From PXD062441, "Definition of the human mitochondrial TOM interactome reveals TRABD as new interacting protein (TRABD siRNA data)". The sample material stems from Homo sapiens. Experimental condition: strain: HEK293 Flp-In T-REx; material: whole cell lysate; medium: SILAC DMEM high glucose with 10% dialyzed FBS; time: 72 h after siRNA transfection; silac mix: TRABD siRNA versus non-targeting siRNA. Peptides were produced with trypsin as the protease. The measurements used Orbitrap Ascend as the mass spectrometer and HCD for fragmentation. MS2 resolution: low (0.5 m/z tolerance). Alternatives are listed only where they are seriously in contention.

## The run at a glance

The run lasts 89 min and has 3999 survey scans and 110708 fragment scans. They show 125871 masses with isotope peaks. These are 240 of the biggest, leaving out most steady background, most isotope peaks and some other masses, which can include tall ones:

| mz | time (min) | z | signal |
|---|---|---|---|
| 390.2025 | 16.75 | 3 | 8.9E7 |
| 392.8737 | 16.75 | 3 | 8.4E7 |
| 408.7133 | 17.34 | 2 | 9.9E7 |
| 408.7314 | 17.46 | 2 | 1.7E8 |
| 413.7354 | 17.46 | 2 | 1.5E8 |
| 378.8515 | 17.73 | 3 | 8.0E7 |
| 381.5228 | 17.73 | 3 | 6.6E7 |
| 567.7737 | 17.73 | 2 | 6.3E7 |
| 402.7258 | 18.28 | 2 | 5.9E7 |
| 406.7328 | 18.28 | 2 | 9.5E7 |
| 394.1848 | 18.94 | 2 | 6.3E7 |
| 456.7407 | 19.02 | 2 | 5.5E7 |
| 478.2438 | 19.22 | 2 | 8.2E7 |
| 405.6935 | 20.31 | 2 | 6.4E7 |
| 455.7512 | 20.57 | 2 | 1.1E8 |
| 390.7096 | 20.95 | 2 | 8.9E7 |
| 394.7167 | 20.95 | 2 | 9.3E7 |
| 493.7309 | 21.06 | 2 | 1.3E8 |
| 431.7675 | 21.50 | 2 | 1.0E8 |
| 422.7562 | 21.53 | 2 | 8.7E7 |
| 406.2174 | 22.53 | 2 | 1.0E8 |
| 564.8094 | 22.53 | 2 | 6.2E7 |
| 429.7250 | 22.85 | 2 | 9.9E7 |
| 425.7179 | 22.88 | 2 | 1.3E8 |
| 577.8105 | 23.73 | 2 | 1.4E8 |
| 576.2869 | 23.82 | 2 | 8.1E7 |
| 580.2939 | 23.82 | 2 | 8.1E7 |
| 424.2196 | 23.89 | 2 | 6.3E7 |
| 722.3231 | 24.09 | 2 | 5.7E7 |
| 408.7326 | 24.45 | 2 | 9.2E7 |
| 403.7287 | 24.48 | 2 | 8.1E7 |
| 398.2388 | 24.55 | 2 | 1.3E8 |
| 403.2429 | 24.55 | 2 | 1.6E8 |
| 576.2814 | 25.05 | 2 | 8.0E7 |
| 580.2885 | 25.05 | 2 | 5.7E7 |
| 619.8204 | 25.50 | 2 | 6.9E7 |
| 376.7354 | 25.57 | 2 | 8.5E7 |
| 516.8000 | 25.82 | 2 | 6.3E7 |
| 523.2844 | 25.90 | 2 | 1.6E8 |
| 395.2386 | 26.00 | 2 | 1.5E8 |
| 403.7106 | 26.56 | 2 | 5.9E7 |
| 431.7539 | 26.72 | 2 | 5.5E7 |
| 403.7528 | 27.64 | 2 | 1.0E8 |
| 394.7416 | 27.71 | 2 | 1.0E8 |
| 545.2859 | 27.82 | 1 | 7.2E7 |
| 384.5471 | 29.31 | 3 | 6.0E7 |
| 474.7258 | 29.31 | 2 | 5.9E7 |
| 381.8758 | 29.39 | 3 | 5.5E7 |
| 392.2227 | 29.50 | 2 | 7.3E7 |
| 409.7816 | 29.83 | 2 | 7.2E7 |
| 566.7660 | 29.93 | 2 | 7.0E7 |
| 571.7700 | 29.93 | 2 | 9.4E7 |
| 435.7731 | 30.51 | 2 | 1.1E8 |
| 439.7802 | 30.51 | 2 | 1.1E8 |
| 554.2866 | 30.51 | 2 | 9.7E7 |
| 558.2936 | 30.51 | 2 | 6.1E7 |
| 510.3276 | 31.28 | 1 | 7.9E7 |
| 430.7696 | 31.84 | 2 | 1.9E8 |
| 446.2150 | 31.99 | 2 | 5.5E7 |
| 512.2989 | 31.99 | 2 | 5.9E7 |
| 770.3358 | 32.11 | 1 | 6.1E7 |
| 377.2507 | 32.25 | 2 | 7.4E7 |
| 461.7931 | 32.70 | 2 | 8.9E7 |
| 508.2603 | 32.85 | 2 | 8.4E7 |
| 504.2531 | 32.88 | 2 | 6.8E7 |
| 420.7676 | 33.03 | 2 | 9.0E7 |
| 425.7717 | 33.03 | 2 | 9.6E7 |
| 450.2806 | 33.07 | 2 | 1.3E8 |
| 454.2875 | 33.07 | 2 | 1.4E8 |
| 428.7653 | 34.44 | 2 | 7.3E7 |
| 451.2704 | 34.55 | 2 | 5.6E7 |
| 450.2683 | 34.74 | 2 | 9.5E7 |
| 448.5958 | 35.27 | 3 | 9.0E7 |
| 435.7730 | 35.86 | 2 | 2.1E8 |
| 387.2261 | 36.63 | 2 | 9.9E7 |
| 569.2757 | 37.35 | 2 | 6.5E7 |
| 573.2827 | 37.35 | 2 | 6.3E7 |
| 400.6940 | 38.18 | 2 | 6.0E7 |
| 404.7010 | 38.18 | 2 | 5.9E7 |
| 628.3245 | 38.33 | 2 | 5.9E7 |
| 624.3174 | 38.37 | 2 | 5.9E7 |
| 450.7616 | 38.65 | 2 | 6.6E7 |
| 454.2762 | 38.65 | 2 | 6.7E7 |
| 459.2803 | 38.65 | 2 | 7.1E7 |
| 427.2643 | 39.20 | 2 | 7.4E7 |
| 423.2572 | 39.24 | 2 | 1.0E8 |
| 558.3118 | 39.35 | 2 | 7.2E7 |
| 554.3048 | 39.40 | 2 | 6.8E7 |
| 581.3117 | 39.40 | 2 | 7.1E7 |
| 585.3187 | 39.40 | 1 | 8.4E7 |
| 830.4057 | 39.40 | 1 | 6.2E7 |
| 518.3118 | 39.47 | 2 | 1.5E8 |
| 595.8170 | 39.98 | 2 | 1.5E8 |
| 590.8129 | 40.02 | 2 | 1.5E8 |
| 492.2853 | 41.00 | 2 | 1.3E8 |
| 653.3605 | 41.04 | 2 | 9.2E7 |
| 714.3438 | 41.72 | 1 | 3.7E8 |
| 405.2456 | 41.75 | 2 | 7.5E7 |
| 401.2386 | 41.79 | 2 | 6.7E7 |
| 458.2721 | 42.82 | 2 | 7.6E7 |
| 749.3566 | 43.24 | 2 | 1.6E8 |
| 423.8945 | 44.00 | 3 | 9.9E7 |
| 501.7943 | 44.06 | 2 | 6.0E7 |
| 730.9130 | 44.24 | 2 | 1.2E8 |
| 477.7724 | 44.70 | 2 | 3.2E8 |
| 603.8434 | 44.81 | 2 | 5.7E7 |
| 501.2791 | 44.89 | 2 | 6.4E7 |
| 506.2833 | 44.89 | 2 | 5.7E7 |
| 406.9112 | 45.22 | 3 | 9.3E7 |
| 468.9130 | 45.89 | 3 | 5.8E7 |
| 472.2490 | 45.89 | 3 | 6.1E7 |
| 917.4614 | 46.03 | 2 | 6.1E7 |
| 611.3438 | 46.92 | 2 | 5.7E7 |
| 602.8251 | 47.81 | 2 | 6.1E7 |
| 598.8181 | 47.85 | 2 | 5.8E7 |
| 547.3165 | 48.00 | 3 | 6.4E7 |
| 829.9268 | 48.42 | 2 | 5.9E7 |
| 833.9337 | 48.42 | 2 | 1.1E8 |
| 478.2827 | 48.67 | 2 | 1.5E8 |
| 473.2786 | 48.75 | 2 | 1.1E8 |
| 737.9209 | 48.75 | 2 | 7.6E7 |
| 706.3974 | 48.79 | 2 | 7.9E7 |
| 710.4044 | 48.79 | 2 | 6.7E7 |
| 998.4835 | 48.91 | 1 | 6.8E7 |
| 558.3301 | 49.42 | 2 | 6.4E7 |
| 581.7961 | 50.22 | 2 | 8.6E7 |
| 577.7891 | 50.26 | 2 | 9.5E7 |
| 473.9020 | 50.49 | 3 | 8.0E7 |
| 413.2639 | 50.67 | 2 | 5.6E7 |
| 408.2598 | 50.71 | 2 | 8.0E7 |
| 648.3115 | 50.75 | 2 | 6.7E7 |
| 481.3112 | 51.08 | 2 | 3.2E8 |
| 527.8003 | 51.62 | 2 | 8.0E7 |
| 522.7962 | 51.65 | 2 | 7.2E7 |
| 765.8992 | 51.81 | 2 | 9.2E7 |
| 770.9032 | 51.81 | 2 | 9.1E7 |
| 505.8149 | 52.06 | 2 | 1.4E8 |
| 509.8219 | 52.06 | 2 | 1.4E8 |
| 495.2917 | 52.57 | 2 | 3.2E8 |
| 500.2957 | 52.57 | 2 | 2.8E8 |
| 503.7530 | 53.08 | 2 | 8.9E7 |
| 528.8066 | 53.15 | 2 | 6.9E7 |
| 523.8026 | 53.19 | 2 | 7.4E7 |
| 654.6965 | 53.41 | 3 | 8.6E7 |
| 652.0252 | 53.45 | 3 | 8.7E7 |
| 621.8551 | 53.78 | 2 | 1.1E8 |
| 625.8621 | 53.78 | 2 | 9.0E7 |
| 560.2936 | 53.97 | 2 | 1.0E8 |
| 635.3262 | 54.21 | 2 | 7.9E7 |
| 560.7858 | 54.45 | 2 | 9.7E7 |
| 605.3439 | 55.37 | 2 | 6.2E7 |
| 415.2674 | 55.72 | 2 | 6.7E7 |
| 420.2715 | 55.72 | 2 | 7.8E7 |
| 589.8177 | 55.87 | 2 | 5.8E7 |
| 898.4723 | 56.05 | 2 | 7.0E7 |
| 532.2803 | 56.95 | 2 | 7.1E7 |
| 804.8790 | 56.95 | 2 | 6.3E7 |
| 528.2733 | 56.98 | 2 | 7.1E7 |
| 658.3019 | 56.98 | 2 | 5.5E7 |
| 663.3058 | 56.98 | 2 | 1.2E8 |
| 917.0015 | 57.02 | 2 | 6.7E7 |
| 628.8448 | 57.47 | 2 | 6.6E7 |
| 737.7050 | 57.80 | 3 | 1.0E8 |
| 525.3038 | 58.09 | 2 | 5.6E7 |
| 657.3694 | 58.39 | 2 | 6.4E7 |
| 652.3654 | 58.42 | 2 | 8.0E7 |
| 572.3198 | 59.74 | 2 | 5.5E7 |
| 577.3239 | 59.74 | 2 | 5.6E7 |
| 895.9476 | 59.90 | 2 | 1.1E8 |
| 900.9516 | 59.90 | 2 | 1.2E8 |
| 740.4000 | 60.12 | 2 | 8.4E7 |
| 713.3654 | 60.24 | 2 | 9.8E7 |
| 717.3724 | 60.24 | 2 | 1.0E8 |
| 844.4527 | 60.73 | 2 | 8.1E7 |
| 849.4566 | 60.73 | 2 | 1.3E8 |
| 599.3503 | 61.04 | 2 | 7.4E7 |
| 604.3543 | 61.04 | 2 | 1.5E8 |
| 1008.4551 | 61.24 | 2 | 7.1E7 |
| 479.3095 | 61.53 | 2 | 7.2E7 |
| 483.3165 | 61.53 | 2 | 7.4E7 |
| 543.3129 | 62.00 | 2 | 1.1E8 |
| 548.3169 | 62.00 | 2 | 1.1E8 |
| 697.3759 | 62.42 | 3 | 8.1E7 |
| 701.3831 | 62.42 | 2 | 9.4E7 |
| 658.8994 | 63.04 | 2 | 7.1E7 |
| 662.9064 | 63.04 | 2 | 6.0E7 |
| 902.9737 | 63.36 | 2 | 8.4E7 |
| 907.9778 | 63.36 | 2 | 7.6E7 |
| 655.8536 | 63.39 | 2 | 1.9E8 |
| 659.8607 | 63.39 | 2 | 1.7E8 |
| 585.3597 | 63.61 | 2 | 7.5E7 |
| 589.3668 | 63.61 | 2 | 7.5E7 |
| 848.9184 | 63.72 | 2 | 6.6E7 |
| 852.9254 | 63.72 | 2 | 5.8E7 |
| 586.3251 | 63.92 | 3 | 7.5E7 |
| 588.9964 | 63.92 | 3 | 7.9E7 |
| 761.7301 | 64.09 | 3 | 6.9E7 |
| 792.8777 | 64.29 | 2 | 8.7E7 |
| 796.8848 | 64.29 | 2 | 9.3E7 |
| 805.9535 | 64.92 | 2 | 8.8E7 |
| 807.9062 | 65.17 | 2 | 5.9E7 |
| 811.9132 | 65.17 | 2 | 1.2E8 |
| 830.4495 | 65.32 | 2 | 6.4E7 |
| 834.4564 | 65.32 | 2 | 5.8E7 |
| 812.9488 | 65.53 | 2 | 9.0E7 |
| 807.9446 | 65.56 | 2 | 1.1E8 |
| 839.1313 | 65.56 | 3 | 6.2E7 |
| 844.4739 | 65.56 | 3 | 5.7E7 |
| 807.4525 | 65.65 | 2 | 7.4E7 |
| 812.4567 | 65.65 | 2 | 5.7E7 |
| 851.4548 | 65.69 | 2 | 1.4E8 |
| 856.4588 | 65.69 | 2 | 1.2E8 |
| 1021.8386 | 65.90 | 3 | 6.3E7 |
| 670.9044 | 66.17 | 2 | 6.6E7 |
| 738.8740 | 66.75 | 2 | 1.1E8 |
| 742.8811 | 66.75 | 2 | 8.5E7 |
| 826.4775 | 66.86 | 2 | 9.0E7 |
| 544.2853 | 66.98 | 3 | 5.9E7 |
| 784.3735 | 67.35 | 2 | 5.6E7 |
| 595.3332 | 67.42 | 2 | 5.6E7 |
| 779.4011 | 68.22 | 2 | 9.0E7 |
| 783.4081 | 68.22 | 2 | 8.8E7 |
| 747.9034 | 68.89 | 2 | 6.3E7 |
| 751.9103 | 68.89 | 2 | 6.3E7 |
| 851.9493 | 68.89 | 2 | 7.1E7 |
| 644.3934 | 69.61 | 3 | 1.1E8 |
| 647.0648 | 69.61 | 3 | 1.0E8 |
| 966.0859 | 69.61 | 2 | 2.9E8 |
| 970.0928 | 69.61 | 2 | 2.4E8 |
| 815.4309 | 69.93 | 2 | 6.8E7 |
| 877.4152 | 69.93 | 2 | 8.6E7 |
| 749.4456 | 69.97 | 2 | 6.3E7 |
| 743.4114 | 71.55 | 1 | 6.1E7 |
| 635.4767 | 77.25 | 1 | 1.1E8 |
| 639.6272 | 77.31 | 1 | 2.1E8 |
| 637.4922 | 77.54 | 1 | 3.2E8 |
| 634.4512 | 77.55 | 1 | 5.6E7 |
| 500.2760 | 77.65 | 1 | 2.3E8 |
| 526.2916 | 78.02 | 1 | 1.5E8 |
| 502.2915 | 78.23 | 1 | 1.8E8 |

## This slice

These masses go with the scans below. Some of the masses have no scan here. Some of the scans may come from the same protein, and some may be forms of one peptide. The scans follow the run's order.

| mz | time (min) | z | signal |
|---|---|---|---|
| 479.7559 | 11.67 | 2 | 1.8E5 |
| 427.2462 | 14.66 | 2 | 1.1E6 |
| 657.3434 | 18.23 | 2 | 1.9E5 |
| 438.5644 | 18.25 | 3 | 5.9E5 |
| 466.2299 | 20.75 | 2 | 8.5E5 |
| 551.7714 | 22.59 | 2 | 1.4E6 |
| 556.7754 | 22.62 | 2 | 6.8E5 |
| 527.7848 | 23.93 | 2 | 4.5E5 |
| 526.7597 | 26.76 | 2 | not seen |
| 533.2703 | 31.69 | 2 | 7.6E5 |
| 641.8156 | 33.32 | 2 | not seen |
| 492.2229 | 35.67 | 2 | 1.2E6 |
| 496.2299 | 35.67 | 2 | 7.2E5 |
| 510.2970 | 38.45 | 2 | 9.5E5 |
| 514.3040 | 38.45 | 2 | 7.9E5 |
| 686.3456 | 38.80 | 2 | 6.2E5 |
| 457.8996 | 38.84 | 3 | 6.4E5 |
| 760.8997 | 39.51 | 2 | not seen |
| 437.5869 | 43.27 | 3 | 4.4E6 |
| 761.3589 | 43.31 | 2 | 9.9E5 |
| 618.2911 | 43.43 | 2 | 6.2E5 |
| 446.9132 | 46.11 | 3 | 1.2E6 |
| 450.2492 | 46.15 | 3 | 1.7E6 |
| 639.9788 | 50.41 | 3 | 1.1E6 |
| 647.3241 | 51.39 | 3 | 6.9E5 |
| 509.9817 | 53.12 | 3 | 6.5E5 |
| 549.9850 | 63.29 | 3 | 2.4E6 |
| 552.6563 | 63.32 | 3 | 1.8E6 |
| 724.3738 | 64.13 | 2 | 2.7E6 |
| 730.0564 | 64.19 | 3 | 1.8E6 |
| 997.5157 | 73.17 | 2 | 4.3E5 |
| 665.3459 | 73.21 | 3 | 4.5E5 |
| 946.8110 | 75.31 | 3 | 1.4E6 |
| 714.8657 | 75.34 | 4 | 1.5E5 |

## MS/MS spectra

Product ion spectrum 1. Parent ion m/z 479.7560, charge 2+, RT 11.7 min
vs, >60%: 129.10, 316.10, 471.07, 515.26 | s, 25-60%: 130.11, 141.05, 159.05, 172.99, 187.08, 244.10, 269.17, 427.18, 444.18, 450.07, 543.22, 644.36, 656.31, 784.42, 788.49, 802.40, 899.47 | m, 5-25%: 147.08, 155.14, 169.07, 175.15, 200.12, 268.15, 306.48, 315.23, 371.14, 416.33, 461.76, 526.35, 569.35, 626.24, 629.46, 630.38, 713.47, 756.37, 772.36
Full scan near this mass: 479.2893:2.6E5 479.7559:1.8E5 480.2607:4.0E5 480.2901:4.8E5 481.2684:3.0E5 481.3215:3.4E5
Top hit: no peptide assigned

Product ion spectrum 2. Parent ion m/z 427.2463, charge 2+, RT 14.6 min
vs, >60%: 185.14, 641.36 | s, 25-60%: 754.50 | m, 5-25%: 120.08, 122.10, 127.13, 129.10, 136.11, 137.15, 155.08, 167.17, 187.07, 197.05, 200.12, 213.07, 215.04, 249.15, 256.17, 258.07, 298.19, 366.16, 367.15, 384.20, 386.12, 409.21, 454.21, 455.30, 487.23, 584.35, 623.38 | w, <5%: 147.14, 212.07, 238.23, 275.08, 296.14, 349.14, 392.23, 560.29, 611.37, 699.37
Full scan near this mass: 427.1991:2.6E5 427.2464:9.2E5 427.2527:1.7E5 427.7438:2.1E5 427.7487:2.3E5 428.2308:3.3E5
Top hit: VLGEAQTK(+8), probability 0.99
Fragment annotation:
  137.15 y1-H2O
  155.08 y1
  185.14 a2
  213.07 b2
  238.23 y2-H2O
  256.17 y2
  366.16 y3-H2O
  367.15 y3-NH3
  384.20 y3
  455.30 y4
  584.35 y5
  623.38 y6-H2O
  641.36 y6
  699.37 b7
  754.50 y7

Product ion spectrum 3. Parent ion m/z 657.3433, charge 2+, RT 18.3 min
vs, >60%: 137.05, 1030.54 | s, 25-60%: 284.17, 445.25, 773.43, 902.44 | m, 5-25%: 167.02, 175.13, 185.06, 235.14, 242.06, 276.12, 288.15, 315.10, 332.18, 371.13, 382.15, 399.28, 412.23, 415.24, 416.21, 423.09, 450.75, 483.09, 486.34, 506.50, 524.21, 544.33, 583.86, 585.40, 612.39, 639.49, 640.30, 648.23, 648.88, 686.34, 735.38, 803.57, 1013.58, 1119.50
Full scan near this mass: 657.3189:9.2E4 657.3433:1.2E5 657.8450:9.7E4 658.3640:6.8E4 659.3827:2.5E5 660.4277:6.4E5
Top hit: FK(+8)QESTVATER(+10), probability 0.99
Fragment annotation:
  167.02 y1-H2O
  185.06 y1
  284.17 b2
  412.23 b3
  415.24 y3
  486.34 y4
  524.21 b4-NH3
  583.86 y10(2+)
  585.40 y5
  648.23 prec-H2O(2+)
  686.34 y6
  773.43 y7
  902.44 y8
  1030.54 y9

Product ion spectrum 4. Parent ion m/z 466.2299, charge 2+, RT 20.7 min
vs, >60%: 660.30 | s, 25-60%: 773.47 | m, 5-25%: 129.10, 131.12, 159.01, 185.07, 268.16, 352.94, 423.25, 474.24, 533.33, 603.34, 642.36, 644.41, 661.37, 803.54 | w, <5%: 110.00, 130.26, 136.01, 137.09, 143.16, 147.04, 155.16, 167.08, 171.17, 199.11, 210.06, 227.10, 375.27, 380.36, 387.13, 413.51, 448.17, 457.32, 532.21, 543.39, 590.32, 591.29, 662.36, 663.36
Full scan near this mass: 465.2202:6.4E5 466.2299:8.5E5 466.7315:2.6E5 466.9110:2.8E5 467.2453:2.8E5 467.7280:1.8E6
Top hit: SAIGEGMTR(+10), probability 0.99
Fragment annotation:
  131.12 a2
  159.01 b2
  167.08 y1-H2O
  185.07 y1
  268.16 y2-H2O
  474.24 y4
  603.34 y5
  642.36 y6-H2O
  660.30 y6
  661.37 y6 13C
  773.47 y7

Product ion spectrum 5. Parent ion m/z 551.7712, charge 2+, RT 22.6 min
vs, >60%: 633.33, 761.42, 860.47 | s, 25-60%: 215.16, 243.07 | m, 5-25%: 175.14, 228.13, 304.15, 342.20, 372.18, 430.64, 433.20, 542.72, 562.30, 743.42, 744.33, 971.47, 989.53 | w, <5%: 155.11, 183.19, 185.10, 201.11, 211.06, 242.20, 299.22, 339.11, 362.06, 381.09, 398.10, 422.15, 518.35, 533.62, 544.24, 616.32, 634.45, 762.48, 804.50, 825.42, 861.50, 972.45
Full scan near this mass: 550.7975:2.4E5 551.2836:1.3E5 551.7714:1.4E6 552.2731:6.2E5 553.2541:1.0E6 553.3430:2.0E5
Top hit: LEVQAEEER, probability 0.99
Fragment annotation:
  175.14 y1
  215.16 a2
  243.07 b2
  304.15 y2
  342.20 b3
  372.18 y6-H2O(2+)
  433.20 y3
  544.24 y4-H2O
  562.30 y4
  616.32 y5-NH3
  633.33 y5
  634.45 y5 13C
  743.42 y6-H2O
  744.33 y6-NH3
  761.42 y6
  762.48 y6 13C
  860.47 y7
  861.50 y7 13C
  971.47 y8-H2O
  989.53 y8

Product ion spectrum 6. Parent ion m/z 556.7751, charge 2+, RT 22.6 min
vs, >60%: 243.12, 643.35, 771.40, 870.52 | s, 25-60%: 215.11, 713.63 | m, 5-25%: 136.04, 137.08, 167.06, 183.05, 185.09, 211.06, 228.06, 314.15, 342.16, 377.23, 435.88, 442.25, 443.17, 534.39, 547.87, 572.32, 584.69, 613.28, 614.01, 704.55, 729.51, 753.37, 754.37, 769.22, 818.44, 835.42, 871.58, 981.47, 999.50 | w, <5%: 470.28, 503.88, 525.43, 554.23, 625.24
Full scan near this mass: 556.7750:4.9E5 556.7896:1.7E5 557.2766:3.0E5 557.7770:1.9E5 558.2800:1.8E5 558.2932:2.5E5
Relative to scan 5, the neutral mass is about 10.01 Da heavier. Recurring here: that scan's b2 and b3. Shifted by that mass: that scan's y1 to 185.09, y2 to 314.15, y3 to 443.17, y4 to 572.32, y5 to 643.35.
Top hit: LEVQAEEER(+10), probability 0.99
Fragment annotation:
  167.06 y1-H2O
  185.09 y1
  215.11 a2
  243.12 b2
  314.15 y2
  342.16 b3
  377.23 y6-H2O(2+)
  435.88 y7(2+)
  442.25 a4
  443.17 y3
  470.28 b4
  547.87 prec-H2O(2+)
  554.23 y4-H2O
  572.32 y4
  625.24 y5-H2O
  643.35 y5
  753.37 y6-H2O
  754.37 y6-NH3
  771.40 y6
  870.52 y7
  871.58 y7 13C
  981.47 y8-H2O
  999.50 y8

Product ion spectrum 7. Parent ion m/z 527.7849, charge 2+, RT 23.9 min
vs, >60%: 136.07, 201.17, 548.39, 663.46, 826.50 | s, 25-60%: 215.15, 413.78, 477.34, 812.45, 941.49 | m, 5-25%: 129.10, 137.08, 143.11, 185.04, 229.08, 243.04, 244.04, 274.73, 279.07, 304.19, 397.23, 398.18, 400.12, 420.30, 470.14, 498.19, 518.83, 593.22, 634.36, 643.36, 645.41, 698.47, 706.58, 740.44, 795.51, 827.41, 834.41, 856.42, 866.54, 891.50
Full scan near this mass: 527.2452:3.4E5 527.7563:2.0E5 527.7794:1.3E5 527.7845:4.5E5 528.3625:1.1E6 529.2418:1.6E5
Top hit: DLYDAGVK(+8)R(+10), probability 0.99
Fragment annotation:
  136.07 Imm-Y
  185.04 y1
  201.17 a2
  229.08 b2
  274.73 y5(2+)
  304.19 y2-NH3
  413.78 y7(2+)
  420.30 y3
  477.34 y4
  518.83 prec-H2O(2+)
  548.39 y5
  645.41 y6-H2O
  663.46 y6
  826.50 y7
  827.41 y7 13C

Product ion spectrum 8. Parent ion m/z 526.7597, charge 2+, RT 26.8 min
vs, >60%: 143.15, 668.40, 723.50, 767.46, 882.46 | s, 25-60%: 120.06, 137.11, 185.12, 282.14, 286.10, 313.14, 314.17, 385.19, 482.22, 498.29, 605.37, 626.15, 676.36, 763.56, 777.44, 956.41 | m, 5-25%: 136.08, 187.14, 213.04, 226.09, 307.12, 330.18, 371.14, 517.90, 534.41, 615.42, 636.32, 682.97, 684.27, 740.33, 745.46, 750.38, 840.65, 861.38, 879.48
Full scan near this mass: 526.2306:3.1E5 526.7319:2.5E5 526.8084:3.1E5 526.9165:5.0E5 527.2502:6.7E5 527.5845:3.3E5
Top hit: AGFTAAYSEK(+8), probability 0.99
Fragment annotation:
  120.06 Imm-F
  136.08 Imm-Y
  137.11 y1-H2O
  371.14 y3
  517.90 prec-H2O(2+)
  534.41 y4
  605.37 y5
  676.36 y6
  777.44 y7

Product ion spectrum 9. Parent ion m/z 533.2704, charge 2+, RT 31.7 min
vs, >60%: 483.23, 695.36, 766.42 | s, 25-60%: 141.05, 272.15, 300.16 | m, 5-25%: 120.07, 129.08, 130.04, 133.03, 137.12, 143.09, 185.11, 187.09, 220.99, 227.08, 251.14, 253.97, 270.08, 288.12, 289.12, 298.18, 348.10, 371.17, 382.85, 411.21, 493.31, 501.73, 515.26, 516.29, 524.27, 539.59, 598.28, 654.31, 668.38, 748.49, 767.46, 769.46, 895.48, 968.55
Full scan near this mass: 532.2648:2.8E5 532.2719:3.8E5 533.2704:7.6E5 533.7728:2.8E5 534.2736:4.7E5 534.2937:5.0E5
Top hit: LWAPDSPNR(+10), probability 0.99
Fragment annotation:
  185.11 y1
  272.15 a2
  300.16 b2
  348.10 y6(2+)
  371.17 b3
  483.23 y4
  524.27 prec-H2O(2+)
  598.28 y5
  695.36 y6
  766.42 y7

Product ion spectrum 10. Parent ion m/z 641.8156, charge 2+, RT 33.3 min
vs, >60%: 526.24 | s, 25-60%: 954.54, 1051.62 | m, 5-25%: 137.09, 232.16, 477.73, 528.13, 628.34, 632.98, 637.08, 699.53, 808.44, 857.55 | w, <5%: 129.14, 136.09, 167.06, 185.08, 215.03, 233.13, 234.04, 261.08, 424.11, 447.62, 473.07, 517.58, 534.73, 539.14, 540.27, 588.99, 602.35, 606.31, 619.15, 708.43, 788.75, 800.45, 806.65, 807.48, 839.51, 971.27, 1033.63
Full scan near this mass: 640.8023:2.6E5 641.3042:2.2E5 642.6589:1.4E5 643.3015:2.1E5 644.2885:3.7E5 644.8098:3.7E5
Top hit: AC(cam)PPGTAAC(cam)LVR(+10), probability 0.99
Fragment annotation:
  185.08 y1
  232.16 b2
  477.73 y9(2+)
  526.24 y10(2+)
  540.27 y4-NH3
  606.31 y11(2+)
  628.34 y5
  632.98 prec-H2O(2+)
  699.53 y6
  708.43 b8-H2O
  800.45 y7
  839.51 y8-H2O
  857.55 y8
  954.54 y9
  1033.63 y10-H2O
  1051.62 y10

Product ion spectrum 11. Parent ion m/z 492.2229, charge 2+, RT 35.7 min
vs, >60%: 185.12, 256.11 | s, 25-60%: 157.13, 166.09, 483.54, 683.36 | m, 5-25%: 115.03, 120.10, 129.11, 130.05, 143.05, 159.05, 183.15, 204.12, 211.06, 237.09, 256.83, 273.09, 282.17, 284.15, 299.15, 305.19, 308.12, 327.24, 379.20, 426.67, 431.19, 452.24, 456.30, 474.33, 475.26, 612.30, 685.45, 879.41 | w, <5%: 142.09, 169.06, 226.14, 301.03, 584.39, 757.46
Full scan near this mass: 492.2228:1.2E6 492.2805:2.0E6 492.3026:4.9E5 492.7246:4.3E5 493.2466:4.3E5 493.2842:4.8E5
Top hit: NWAC(cam)FTGK, probability 0.99
Fragment annotation:
  120.10 Imm-F
  129.11 y1-H2O
  130.05 y1-NH3
  159.05 Imm-W
  204.12 y2
  273.09 a2
  284.15 b2-NH3
  301.03 b2
  305.19 y3
  452.24 y4
  483.54 prec-H2O(2+)
  612.30 y5
  683.36 y6

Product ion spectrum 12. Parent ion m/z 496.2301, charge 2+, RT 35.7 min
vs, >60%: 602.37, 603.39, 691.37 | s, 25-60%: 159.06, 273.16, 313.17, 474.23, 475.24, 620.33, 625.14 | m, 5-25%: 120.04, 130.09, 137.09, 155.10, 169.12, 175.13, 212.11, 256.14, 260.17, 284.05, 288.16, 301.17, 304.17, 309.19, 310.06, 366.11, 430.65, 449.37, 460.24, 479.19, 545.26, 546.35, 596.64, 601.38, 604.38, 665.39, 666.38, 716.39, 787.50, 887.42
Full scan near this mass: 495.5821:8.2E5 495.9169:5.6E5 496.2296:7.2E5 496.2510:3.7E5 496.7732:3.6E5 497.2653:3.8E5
Compared with scan 11, the neutral mass is about 8.01 Da heavier. Shared peaks include scan 11's b2. Shifted by that mass: that scan's y2 to 212.11, y3 to 313.17, y4 to 460.24, y5 to 620.33, y6 to 691.37.
Top hit: NWAC(cam)FTGK(+8), probability 0.99
Fragment annotation:
  120.04 Imm-F
  137.09 y1-H2O
  155.10 y1
  159.06 Imm-W
  212.11 y2
  273.16 a2
  284.05 b2-NH3
  301.17 b2
  313.17 y3
  460.24 y4
  620.33 y5
  691.37 y6

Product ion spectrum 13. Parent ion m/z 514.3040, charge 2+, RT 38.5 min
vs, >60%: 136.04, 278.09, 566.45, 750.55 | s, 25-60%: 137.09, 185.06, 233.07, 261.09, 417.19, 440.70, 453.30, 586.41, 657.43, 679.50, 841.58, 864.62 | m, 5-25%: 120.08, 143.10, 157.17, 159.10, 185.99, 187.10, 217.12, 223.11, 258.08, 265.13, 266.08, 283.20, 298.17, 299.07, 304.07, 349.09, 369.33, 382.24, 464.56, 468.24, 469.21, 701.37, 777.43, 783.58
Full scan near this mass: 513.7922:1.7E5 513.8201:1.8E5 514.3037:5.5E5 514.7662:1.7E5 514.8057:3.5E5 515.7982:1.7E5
Top hit: YNALLAVQK(+8), probability 0.99
Fragment annotation:
  261.09 b2-NH3
  265.13 y2-H2O
  278.09 b2
  283.20 y2
  349.09 b3
  382.24 y3
  453.30 y4
  566.45 y5
  679.50 y6
  750.55 y7
  864.62 y8

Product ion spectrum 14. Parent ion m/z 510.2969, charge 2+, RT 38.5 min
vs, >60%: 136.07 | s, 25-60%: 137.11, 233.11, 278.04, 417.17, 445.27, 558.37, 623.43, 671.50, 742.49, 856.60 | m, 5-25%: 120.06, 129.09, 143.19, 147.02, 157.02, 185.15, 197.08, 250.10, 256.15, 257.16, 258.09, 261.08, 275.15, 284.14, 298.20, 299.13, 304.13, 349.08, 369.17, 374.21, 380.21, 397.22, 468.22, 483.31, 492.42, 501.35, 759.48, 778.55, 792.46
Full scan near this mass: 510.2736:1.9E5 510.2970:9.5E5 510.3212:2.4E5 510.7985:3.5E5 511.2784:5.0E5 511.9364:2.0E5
Relative to scan 13, the neutral mass is about 8.01 Da lighter. The peaks in common include that scan's b2 and b3. Moved by the same mass: scan 13's y2 to 275.15, y3 to 374.21, y4 to 445.27, y5 to 558.37, y6 to 671.50.
Top hit: YNALLAVQK, probability 0.99
Fragment annotation:
  129.09 y1-H2O
  147.02 y1
  250.10 a2
  257.16 y2-H2O
  258.09 y2-NH3
  261.08 b2-NH3
  275.15 y2
  278.04 b2
  349.08 b3
  374.21 y3
  445.27 y4
  501.35 prec-H2O(2+)
  558.37 y5
  671.50 y6
  742.49 y7
  856.60 y8

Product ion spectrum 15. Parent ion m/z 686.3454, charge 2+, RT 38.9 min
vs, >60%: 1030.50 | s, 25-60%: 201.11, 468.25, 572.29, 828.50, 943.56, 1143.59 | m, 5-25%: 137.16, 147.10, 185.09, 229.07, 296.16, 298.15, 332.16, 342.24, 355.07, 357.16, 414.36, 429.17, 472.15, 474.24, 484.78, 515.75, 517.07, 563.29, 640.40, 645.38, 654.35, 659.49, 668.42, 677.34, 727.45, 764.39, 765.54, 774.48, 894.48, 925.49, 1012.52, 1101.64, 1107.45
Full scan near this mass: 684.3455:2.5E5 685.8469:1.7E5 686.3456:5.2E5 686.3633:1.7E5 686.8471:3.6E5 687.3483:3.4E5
Top hit: DIISDTSGDFR(+10)K(+8), probability 0.99
Fragment annotation:
  137.16 y1-H2O
  201.11 a2
  229.07 b2
  342.24 b3
  429.17 b4
  468.25 y3
  472.15 y8(2+)
  515.75 y9(2+)
  563.29 y10-H2O(2+)
  572.29 y10(2+)
  640.40 y5
  645.38 b6
  677.34 prec-H2O(2+)
  727.45 y6
  828.50 y7
  925.49 y8-H2O
  943.56 y8
  1012.52 y9-H2O
  1030.50 y9
  1143.59 y10

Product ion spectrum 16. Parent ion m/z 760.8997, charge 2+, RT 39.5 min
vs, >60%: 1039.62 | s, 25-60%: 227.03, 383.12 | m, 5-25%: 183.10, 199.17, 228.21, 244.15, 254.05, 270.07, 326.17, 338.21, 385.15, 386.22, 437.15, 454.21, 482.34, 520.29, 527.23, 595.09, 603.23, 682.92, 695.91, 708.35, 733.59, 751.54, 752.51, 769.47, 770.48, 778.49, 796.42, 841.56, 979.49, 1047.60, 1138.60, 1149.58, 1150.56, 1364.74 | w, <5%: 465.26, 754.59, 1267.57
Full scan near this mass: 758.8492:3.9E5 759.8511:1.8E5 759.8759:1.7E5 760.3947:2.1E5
Top hit: (cam)-VPEVPTAPATDAAPK, probability 0.85
Fragment annotation:
  227.03 y2-NH3
  244.15 y2
  254.05 b2
  383.12 b3
  386.22 y4
  454.21 a4
  465.26 b4-NH3
  482.34 b4
  520.29 y11(2+)
  682.92 y14(2+)
  733.59 b7-H2O
  751.54 b7
  770.48 y8
  841.56 y9
  1039.62 y11
  1138.60 y12
  1267.57 y13
  1364.74 y14

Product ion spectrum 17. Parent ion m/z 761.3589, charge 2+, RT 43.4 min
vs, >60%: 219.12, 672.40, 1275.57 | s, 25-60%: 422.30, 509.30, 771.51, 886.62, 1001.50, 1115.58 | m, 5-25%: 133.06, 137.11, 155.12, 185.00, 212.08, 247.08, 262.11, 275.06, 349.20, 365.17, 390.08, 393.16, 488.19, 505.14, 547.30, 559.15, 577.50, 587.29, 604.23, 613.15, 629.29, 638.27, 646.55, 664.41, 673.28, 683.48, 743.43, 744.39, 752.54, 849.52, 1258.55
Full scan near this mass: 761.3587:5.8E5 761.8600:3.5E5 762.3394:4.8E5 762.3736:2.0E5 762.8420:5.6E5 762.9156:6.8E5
Top hit: FVC(cam)NDDVYSGPLK(+8), probability 0.99
Fragment annotation:
  137.11 y1-H2O
  155.12 y1
  219.12 a2
  247.08 b2
  365.17 y3
  422.30 y4
  509.30 y5
  629.29 y11-H2O(2+)
  638.27 y11(2+)
  672.40 y6
  673.28 y6 13C
  752.54 prec-H2O(2+)
  771.51 y7
  886.62 y8
  1001.50 y9
  1115.58 y10
  1258.55 y11-NH3
  1275.57 y11

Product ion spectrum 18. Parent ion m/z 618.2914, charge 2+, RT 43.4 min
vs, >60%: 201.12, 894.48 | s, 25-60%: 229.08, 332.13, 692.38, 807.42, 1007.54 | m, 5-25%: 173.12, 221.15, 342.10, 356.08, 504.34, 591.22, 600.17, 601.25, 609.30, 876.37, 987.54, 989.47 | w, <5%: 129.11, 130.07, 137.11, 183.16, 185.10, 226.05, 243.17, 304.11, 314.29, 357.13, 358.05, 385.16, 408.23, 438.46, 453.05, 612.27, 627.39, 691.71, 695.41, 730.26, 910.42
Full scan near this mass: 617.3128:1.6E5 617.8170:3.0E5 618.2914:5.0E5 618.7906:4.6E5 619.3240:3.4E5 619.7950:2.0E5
Compared with scan 15, this peptide measures about 136.11 Da lighter. The peaks in common include scan 15's b2 and b3. Moved by the same mass: that scan's y3 to 332.13 (y2 here), y5 to 504.34 (y4 here), y6 to 591.22 (y5 here), y7 to 692.38 (y6 here), y8 to 807.42 (y7 here).
Top hit: DIISDTSGDFR(+10), probability 0.99
Fragment annotation:
  185.10 y1
  201.12 a2
  229.08 b2
  332.13 y2
  342.10 b3
  504.34 y4
  591.22 y5
  609.30 prec-H2O(2+)
  627.39 b6-H2O
  692.38 y6
  807.42 y7
  876.37 y8-H2O or a9
  894.48 y8
  989.47 y9-H2O
  1007.54 y9

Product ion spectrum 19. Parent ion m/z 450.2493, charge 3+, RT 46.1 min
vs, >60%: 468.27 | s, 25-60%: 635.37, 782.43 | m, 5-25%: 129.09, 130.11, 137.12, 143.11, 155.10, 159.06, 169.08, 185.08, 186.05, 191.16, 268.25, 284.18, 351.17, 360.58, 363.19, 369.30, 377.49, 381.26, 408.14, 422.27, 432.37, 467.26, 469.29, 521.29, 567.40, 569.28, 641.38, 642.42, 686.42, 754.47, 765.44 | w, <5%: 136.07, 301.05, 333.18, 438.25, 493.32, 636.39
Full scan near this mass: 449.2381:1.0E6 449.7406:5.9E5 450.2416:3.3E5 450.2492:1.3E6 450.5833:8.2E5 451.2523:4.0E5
Top hit: NVHGINFVSPVR(+10), probability 0.99
Fragment annotation:
  185.08 y1
  191.16 y3(2+)
  284.18 y2
  333.18 b3-H2O
  351.17 b3
  363.19 y3-H2O
  381.26 y3
  408.14 b4
  468.27 y4
  469.29 y4 13C
  493.32 a5
  521.29 b5
  567.40 y5
  635.37 b6
  636.39 b6 13C
  782.43 b7

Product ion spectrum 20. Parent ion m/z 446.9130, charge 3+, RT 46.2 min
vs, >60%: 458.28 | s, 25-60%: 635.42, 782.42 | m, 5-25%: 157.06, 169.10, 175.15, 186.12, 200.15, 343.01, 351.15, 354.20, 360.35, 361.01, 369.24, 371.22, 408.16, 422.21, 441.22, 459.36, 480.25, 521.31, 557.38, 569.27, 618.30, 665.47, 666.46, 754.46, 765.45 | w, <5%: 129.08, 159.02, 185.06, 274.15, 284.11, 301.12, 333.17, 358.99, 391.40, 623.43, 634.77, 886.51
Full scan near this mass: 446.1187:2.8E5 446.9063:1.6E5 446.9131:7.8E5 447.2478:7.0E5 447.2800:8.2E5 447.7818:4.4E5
Compared with scan 19, the neutral mass is about 10.01 Da lighter. Recurring here: that scan's b3, b4, b5, b6 and b7. Shifted by that mass: that scan's y1 to 175.15, y2 to 274.15, y3 to 371.22, y4 to 458.28, y5 to 557.38.
Top hit: NVHGINFVSPVR, probability 0.99
Fragment annotation:
  175.15 y1
  186.12 a2 or y3(2+)
  274.15 y2
  333.17 b3-H2O
  351.15 b3
  354.20 y3-NH3
  371.22 y3
  408.16 b4
  458.28 y4
  459.36 y4 13C
  521.31 b5
  557.38 y5
  618.30 b6-NH3
  635.42 b6
  754.46 a7
  782.42 b7

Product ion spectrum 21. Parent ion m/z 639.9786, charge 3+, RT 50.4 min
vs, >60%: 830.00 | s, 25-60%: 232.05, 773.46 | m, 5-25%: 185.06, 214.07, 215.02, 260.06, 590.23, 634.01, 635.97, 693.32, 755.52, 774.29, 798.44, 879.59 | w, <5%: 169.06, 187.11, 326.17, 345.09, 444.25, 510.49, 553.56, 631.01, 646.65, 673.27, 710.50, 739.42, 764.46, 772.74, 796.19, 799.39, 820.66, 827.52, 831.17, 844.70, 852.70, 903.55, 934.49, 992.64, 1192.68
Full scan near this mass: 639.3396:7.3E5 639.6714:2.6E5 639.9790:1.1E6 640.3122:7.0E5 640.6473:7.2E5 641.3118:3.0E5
Top hit: STAIFFYC(cam)DRGTQRPV, probability 0.20; C(cam)VIEVYYFGEVHM(ox)KK, probability 0.10
Fragment annotation under the best match:
  215.02 y2
  232.05 a3
  260.06 b3
  345.09 a4
  634.01 prec-H2O(3+)
  710.50 b12(2+)
  773.46 y12(2+)
  830.00 y13(2+)

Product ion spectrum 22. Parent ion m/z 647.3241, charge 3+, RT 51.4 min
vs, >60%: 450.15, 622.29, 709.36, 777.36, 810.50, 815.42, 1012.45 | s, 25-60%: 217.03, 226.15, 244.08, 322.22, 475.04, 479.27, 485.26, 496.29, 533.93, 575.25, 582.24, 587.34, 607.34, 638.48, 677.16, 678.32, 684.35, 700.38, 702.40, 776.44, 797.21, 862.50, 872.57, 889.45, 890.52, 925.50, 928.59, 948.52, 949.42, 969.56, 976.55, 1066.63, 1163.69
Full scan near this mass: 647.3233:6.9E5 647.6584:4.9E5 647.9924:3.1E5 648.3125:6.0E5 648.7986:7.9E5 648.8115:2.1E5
Top hit: TDLEKDIISDTSGDFRK, probability 0.99
Fragment annotation:
  217.03 b2
  587.34 b5
  622.29 y5
  677.16 y12(2+)
  684.35 b6-H2O
  702.40 b6
  709.36 y6
  810.50 y7
  815.42 b7
  862.50 y15(2+)
  925.50 y8
  928.59 b8
  1012.45 y9

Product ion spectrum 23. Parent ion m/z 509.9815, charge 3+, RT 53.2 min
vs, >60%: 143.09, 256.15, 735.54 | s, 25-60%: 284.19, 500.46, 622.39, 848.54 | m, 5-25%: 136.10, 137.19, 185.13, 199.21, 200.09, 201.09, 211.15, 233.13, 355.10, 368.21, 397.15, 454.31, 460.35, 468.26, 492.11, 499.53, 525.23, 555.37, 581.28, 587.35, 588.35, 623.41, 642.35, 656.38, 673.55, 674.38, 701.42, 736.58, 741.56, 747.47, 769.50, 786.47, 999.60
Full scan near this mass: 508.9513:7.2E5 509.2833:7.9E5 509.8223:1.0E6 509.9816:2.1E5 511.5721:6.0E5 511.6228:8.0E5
Top hit: EVVK(+8)PLLVSTLGEK(+8), probability 0.99
Fragment annotation:
  143.09 y2(2+)
  211.15 b2-H2O
  284.19 y2
  454.31 y4
  555.37 y5
  622.39 b12(2+)
  642.35 y6
  656.38 b6-H2O
  741.56 y7
  769.50 b7-H2O

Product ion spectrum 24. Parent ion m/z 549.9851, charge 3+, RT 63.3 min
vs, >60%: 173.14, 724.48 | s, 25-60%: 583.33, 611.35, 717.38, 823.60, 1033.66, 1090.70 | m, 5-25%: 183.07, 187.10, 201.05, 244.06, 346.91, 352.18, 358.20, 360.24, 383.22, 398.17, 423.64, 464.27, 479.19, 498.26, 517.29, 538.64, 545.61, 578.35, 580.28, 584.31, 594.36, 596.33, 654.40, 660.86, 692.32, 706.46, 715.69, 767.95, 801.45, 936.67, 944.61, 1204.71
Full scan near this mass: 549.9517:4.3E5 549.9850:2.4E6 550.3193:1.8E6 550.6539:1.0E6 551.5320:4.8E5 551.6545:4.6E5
Top hit: TVSGVNGPLVILDHVK, probability 0.99
Fragment annotation:
  173.14 a2
  183.07 b2-H2O
  201.05 b2
  383.22 y3
  498.26 y4
  517.29 y9(2+)
  545.61 y10(2+)
  611.35 y5
  706.46 y6-H2O
  724.48 y6
  823.60 y7
  936.67 y8
  1033.66 y9
  1090.70 y10
  1204.71 y11

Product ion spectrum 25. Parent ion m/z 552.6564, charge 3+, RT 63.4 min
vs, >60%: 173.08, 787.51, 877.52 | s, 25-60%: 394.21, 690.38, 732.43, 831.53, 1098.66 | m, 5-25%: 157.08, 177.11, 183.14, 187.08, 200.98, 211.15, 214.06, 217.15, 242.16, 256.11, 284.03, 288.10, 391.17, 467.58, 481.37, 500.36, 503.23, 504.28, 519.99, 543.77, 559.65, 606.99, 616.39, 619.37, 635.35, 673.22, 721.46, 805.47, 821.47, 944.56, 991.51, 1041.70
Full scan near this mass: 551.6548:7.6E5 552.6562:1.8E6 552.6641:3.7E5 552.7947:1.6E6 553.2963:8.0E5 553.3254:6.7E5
Relative to scan 24, this peptide measures about 8.01 Da heavier. The peaks in common include scan 24's b2. Shifted by that mass: scan 24's y3 to 391.17, y5 to 619.37, y6 to 732.43, y7 to 831.53, y8 to 944.56.
Top hit: TVSGVNGPLVILDHVK(+8), probability 0.99
Fragment annotation:
  173.08 a2
  183.14 b2-H2O
  200.98 b2
  288.10 b3
  391.17 y3
  606.99 y11(2+)
  619.37 y5
  732.43 y6
  831.53 y7
  944.56 y8
  1041.70 y9
  1098.66 y10

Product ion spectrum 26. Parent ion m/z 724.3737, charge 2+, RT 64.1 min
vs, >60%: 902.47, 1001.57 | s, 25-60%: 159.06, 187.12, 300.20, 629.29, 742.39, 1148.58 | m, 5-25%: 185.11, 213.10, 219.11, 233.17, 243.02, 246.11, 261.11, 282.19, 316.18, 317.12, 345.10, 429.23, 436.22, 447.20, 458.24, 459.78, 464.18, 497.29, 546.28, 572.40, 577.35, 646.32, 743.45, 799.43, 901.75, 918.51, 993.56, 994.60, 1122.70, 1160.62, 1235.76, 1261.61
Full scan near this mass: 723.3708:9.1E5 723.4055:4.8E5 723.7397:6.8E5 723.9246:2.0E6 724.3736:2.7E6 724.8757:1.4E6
Top hit: SVLFVC(cam)LGNIC(cam)R(+10), probability 0.99
Fragment annotation:
  159.06 a2
  185.11 y1
  187.12 b2
  282.19 b3-H2O
  300.20 b3
  345.10 y2
  429.23 b4-H2O
  447.20 b4
  458.24 y3
  546.28 b5
  572.40 y4
  629.29 y5
  742.39 y6
  743.45 y6 13C
  902.47 y7
  1001.57 y8
  1148.58 y9
  1261.61 y10

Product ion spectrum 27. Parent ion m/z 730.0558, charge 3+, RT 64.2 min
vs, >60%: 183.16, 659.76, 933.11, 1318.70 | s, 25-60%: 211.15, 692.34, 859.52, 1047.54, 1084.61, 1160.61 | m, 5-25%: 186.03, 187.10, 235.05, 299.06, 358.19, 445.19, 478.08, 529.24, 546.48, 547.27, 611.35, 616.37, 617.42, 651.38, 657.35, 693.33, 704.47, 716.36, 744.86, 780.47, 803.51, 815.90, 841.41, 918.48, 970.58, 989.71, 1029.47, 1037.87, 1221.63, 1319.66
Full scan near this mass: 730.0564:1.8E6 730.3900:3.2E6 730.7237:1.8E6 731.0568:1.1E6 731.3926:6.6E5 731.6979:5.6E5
Top hit: IPIFSAAGLPHNEIAAQIC(cam)R(+10), probability 0.99
Fragment annotation:
  183.16 a2
  211.15 b2
  478.08 y12(3+)
  611.35 y10(2+) or b6-H2O
  657.35 y5
  659.76 y11(2+)
  692.34 y19(3+)
  716.36 y12(2+)
  744.86 y13(2+)
  780.47 y14(2+)
  815.90 y15(2+)
  841.41 y7
  859.52 y16(2+)
  933.11 y17(2+)
  970.58 y8
  989.71 y18(2+)
  1084.61 y9
  1221.63 y10
  1318.70 y11
  1319.66 y11 13C

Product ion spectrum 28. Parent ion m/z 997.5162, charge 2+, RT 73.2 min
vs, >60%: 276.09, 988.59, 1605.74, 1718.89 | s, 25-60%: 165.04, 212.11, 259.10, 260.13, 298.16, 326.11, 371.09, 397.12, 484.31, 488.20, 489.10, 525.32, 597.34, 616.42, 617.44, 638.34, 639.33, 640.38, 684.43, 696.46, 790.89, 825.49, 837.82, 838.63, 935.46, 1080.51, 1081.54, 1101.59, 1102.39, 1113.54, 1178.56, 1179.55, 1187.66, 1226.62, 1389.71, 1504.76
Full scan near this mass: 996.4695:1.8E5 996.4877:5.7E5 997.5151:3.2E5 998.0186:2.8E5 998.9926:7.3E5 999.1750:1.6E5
Top hit: FQLTDC(cam)QIYEVLSVIR(+10), probability 0.99
Fragment annotation:
  259.10 b2-NH3
  276.09 b2
  298.16 y2
  371.09 b3-H2O
  397.12 y3
  484.31 y4
  597.34 y5
  696.46 y6
  825.49 y7
  1101.59 y9
  1389.71 y11
  1504.76 y12
  1605.74 y13
  1718.89 y14

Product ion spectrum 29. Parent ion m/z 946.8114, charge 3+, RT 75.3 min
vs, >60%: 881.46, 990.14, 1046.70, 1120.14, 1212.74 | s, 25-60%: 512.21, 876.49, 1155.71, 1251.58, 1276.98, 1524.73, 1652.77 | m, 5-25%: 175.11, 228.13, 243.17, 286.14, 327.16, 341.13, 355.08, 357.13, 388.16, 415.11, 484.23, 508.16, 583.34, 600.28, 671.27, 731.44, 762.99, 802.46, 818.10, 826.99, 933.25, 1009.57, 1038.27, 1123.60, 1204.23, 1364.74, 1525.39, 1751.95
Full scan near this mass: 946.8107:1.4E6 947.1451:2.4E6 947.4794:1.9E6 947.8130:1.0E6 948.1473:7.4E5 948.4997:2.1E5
Top hit: GDLENAFLNLVQC(cam)IQNKPLYFADR, probability 0.99
Fragment annotation:
  175.11 y1
  286.14 b3
  415.11 b4
  508.16 y4
  512.21 b5-NH3
  600.28 b6
  671.27 y5
  762.99 y12(2+)
  818.10 y13-H2O(2+)
  826.99 y13(2+)
  876.49 y14(2+)
  881.46 y7
  933.25 y15(2+)
  990.14 y16(2+)
  1009.57 y8
  1046.70 y17(2+)
  1120.14 y18(2+)
  1123.60 y9
  1155.71 y19(2+)
  1212.74 y20(2+)
  1251.58 y10
  1276.98 y21(2+)
  1364.74 y11
  1524.73 y12
  1652.77 y13
  1751.95 y14

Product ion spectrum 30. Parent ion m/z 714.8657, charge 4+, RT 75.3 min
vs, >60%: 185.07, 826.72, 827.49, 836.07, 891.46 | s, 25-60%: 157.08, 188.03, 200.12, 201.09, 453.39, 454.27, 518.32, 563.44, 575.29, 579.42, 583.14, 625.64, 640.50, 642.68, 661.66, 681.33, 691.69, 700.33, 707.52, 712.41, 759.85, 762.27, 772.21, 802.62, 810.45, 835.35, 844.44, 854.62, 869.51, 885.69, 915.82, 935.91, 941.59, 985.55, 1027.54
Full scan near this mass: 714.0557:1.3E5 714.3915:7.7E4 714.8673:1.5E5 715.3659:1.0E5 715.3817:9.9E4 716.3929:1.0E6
Compared with scan 29, the neutral mass is about 18.02 Da heavier. Moved by the same mass, divided by the ion's charge: that scan's y8 to 1027.54, y12(2+) to 772.21, y13(2+) to 836.07, y14(2+) to 885.69.
Top hit: GDLENAFLNLVQC(cam)IQNK(+8)PLYFADR(+10), probability 0.90
Fragment annotation:
  185.07 y1
  518.32 y4
  681.33 y5
  772.21 y12(2+)
  836.07 y13(2+)
  885.69 y14(2+)
  891.46 y7
  915.82 b16(2+)
  1027.54 y8

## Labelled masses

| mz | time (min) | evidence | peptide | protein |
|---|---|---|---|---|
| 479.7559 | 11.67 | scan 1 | unknown | - |
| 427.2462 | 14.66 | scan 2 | VLGEAQTK(+8) | MYBBP1A |
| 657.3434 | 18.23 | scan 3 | FK(+8)QESTVATER(+10) | PNN |
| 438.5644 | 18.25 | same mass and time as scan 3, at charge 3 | FK(+8)QESTVATER(+10) | PNN |
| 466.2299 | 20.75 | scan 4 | SAIGEGMTR(+10) | ATP6V1B2 (or a close relative) |
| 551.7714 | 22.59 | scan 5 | LEVQAEEER | PNN |
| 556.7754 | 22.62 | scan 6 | LEVQAEEER(+10) | PNN |
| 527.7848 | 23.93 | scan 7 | DLYDAGVK(+8)R(+10) | ANXA2 (or a close relative) |
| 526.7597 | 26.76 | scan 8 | AGFTAAYSEK(+8) | IGF2R |
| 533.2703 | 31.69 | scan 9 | LWAPDSPNR(+10) | PLAA |
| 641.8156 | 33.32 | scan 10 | AC(cam)PPGTAAC(cam)LVR(+10) | IGF2R |
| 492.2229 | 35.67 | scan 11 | NWAC(cam)FTGK | CTSC |
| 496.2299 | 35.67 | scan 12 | NWAC(cam)FTGK(+8) | CTSC |
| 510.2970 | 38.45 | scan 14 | YNALLAVQK | ATP6V1H |
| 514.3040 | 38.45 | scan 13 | YNALLAVQK(+8) | ATP6V1H |
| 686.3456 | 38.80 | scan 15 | DIISDTSGDFR(+10)K(+8) | ANXA2 (or a close relative) |
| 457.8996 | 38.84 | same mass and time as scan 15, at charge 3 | DIISDTSGDFR(+10)K(+8) | ANXA2 (or a close relative) |
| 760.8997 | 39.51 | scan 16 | (cam)-VPEVPTAPATDAAPK | SEPTIN9 |
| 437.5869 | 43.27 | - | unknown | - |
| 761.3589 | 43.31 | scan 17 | FVC(cam)NDDVYSGPLK(+8) | IGF2R |
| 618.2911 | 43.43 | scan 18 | DIISDTSGDFR(+10) | ANXA2 (or a close relative) |
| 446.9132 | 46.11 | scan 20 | NVHGINFVSPVR | CTSC |
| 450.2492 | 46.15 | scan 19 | NVHGINFVSPVR(+10) | CTSC |
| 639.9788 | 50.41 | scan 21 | STAIFFYC(cam)DRGTQRPV (only a guess) | IGF2R, if the peptide is right |
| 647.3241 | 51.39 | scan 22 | TDLEKDIISDTSGDFRK | ANXA2 (or a close relative) |
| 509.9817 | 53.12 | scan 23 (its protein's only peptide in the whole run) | EVVK(+8)PLLVSTLGEK(+8) | MECP2 (rests on one peptide) |
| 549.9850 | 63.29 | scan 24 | TVSGVNGPLVILDHVK | ATP6V1B2 |
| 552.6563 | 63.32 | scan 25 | TVSGVNGPLVILDHVK(+8) | ATP6V1B2 |
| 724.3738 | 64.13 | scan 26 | SVLFVC(cam)LGNIC(cam)R(+10) | ACP1 |
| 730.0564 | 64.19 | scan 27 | IPIFSAAGLPHNEIAAQIC(cam)R(+10) | ATP6V1B2 (or a close relative) |
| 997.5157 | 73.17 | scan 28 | FQLTDC(cam)QIYEVLSVIR(+10) | DPYSL2 |
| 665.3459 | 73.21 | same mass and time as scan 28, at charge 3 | FQLTDC(cam)QIYEVLSVIR(+10) | DPYSL2 |
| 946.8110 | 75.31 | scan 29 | GDLENAFLNLVQC(cam)IQNKPLYFADR | ANXA2 |
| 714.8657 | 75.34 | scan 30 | GDLENAFLNLVQC(cam)IQNK(+8)PLYFADR(+10) | ANXA2 |

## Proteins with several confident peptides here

- Scans 3, 5 and 6: 2 peptides of Pinin (PNN, Q9H307). These scans cover residues 156-166 and 177-185 of its 717 residues.
- Scans 4, 24, 25 and 27: 3 peptides of V-type proton ATPase subunit B, brain isoform (ATP6V1B2, P21281). These scans cover residues 49-64, 189-208 and 404-412 of its 511 residues. 2 of the peptides could also come from a close relative.
- Scans 7, 15, 18, 22, 29 and 30: 5 peptides of Annexin A2 (ANXA2, P07355). These scans cover residues 153-169, 197-205 and 250-273 of its 339 residues. 4 of the peptides could also come from a close relative.
- Scans 8, 10 and 17: 3 peptides of Cation-independent mannose-6-phosphate receptor (IGF2R, P11717). These scans cover residues 227-238, 1040-1052 and 1536-1545 of its 2491 residues. Scan 21 may belong here too.
- Scans 11, 12, 19 and 20: 2 peptides of Dipeptidyl peptidase 1 (CTSC, P53634). These scans cover residues 133-140 and 239-250 of its 463 residues.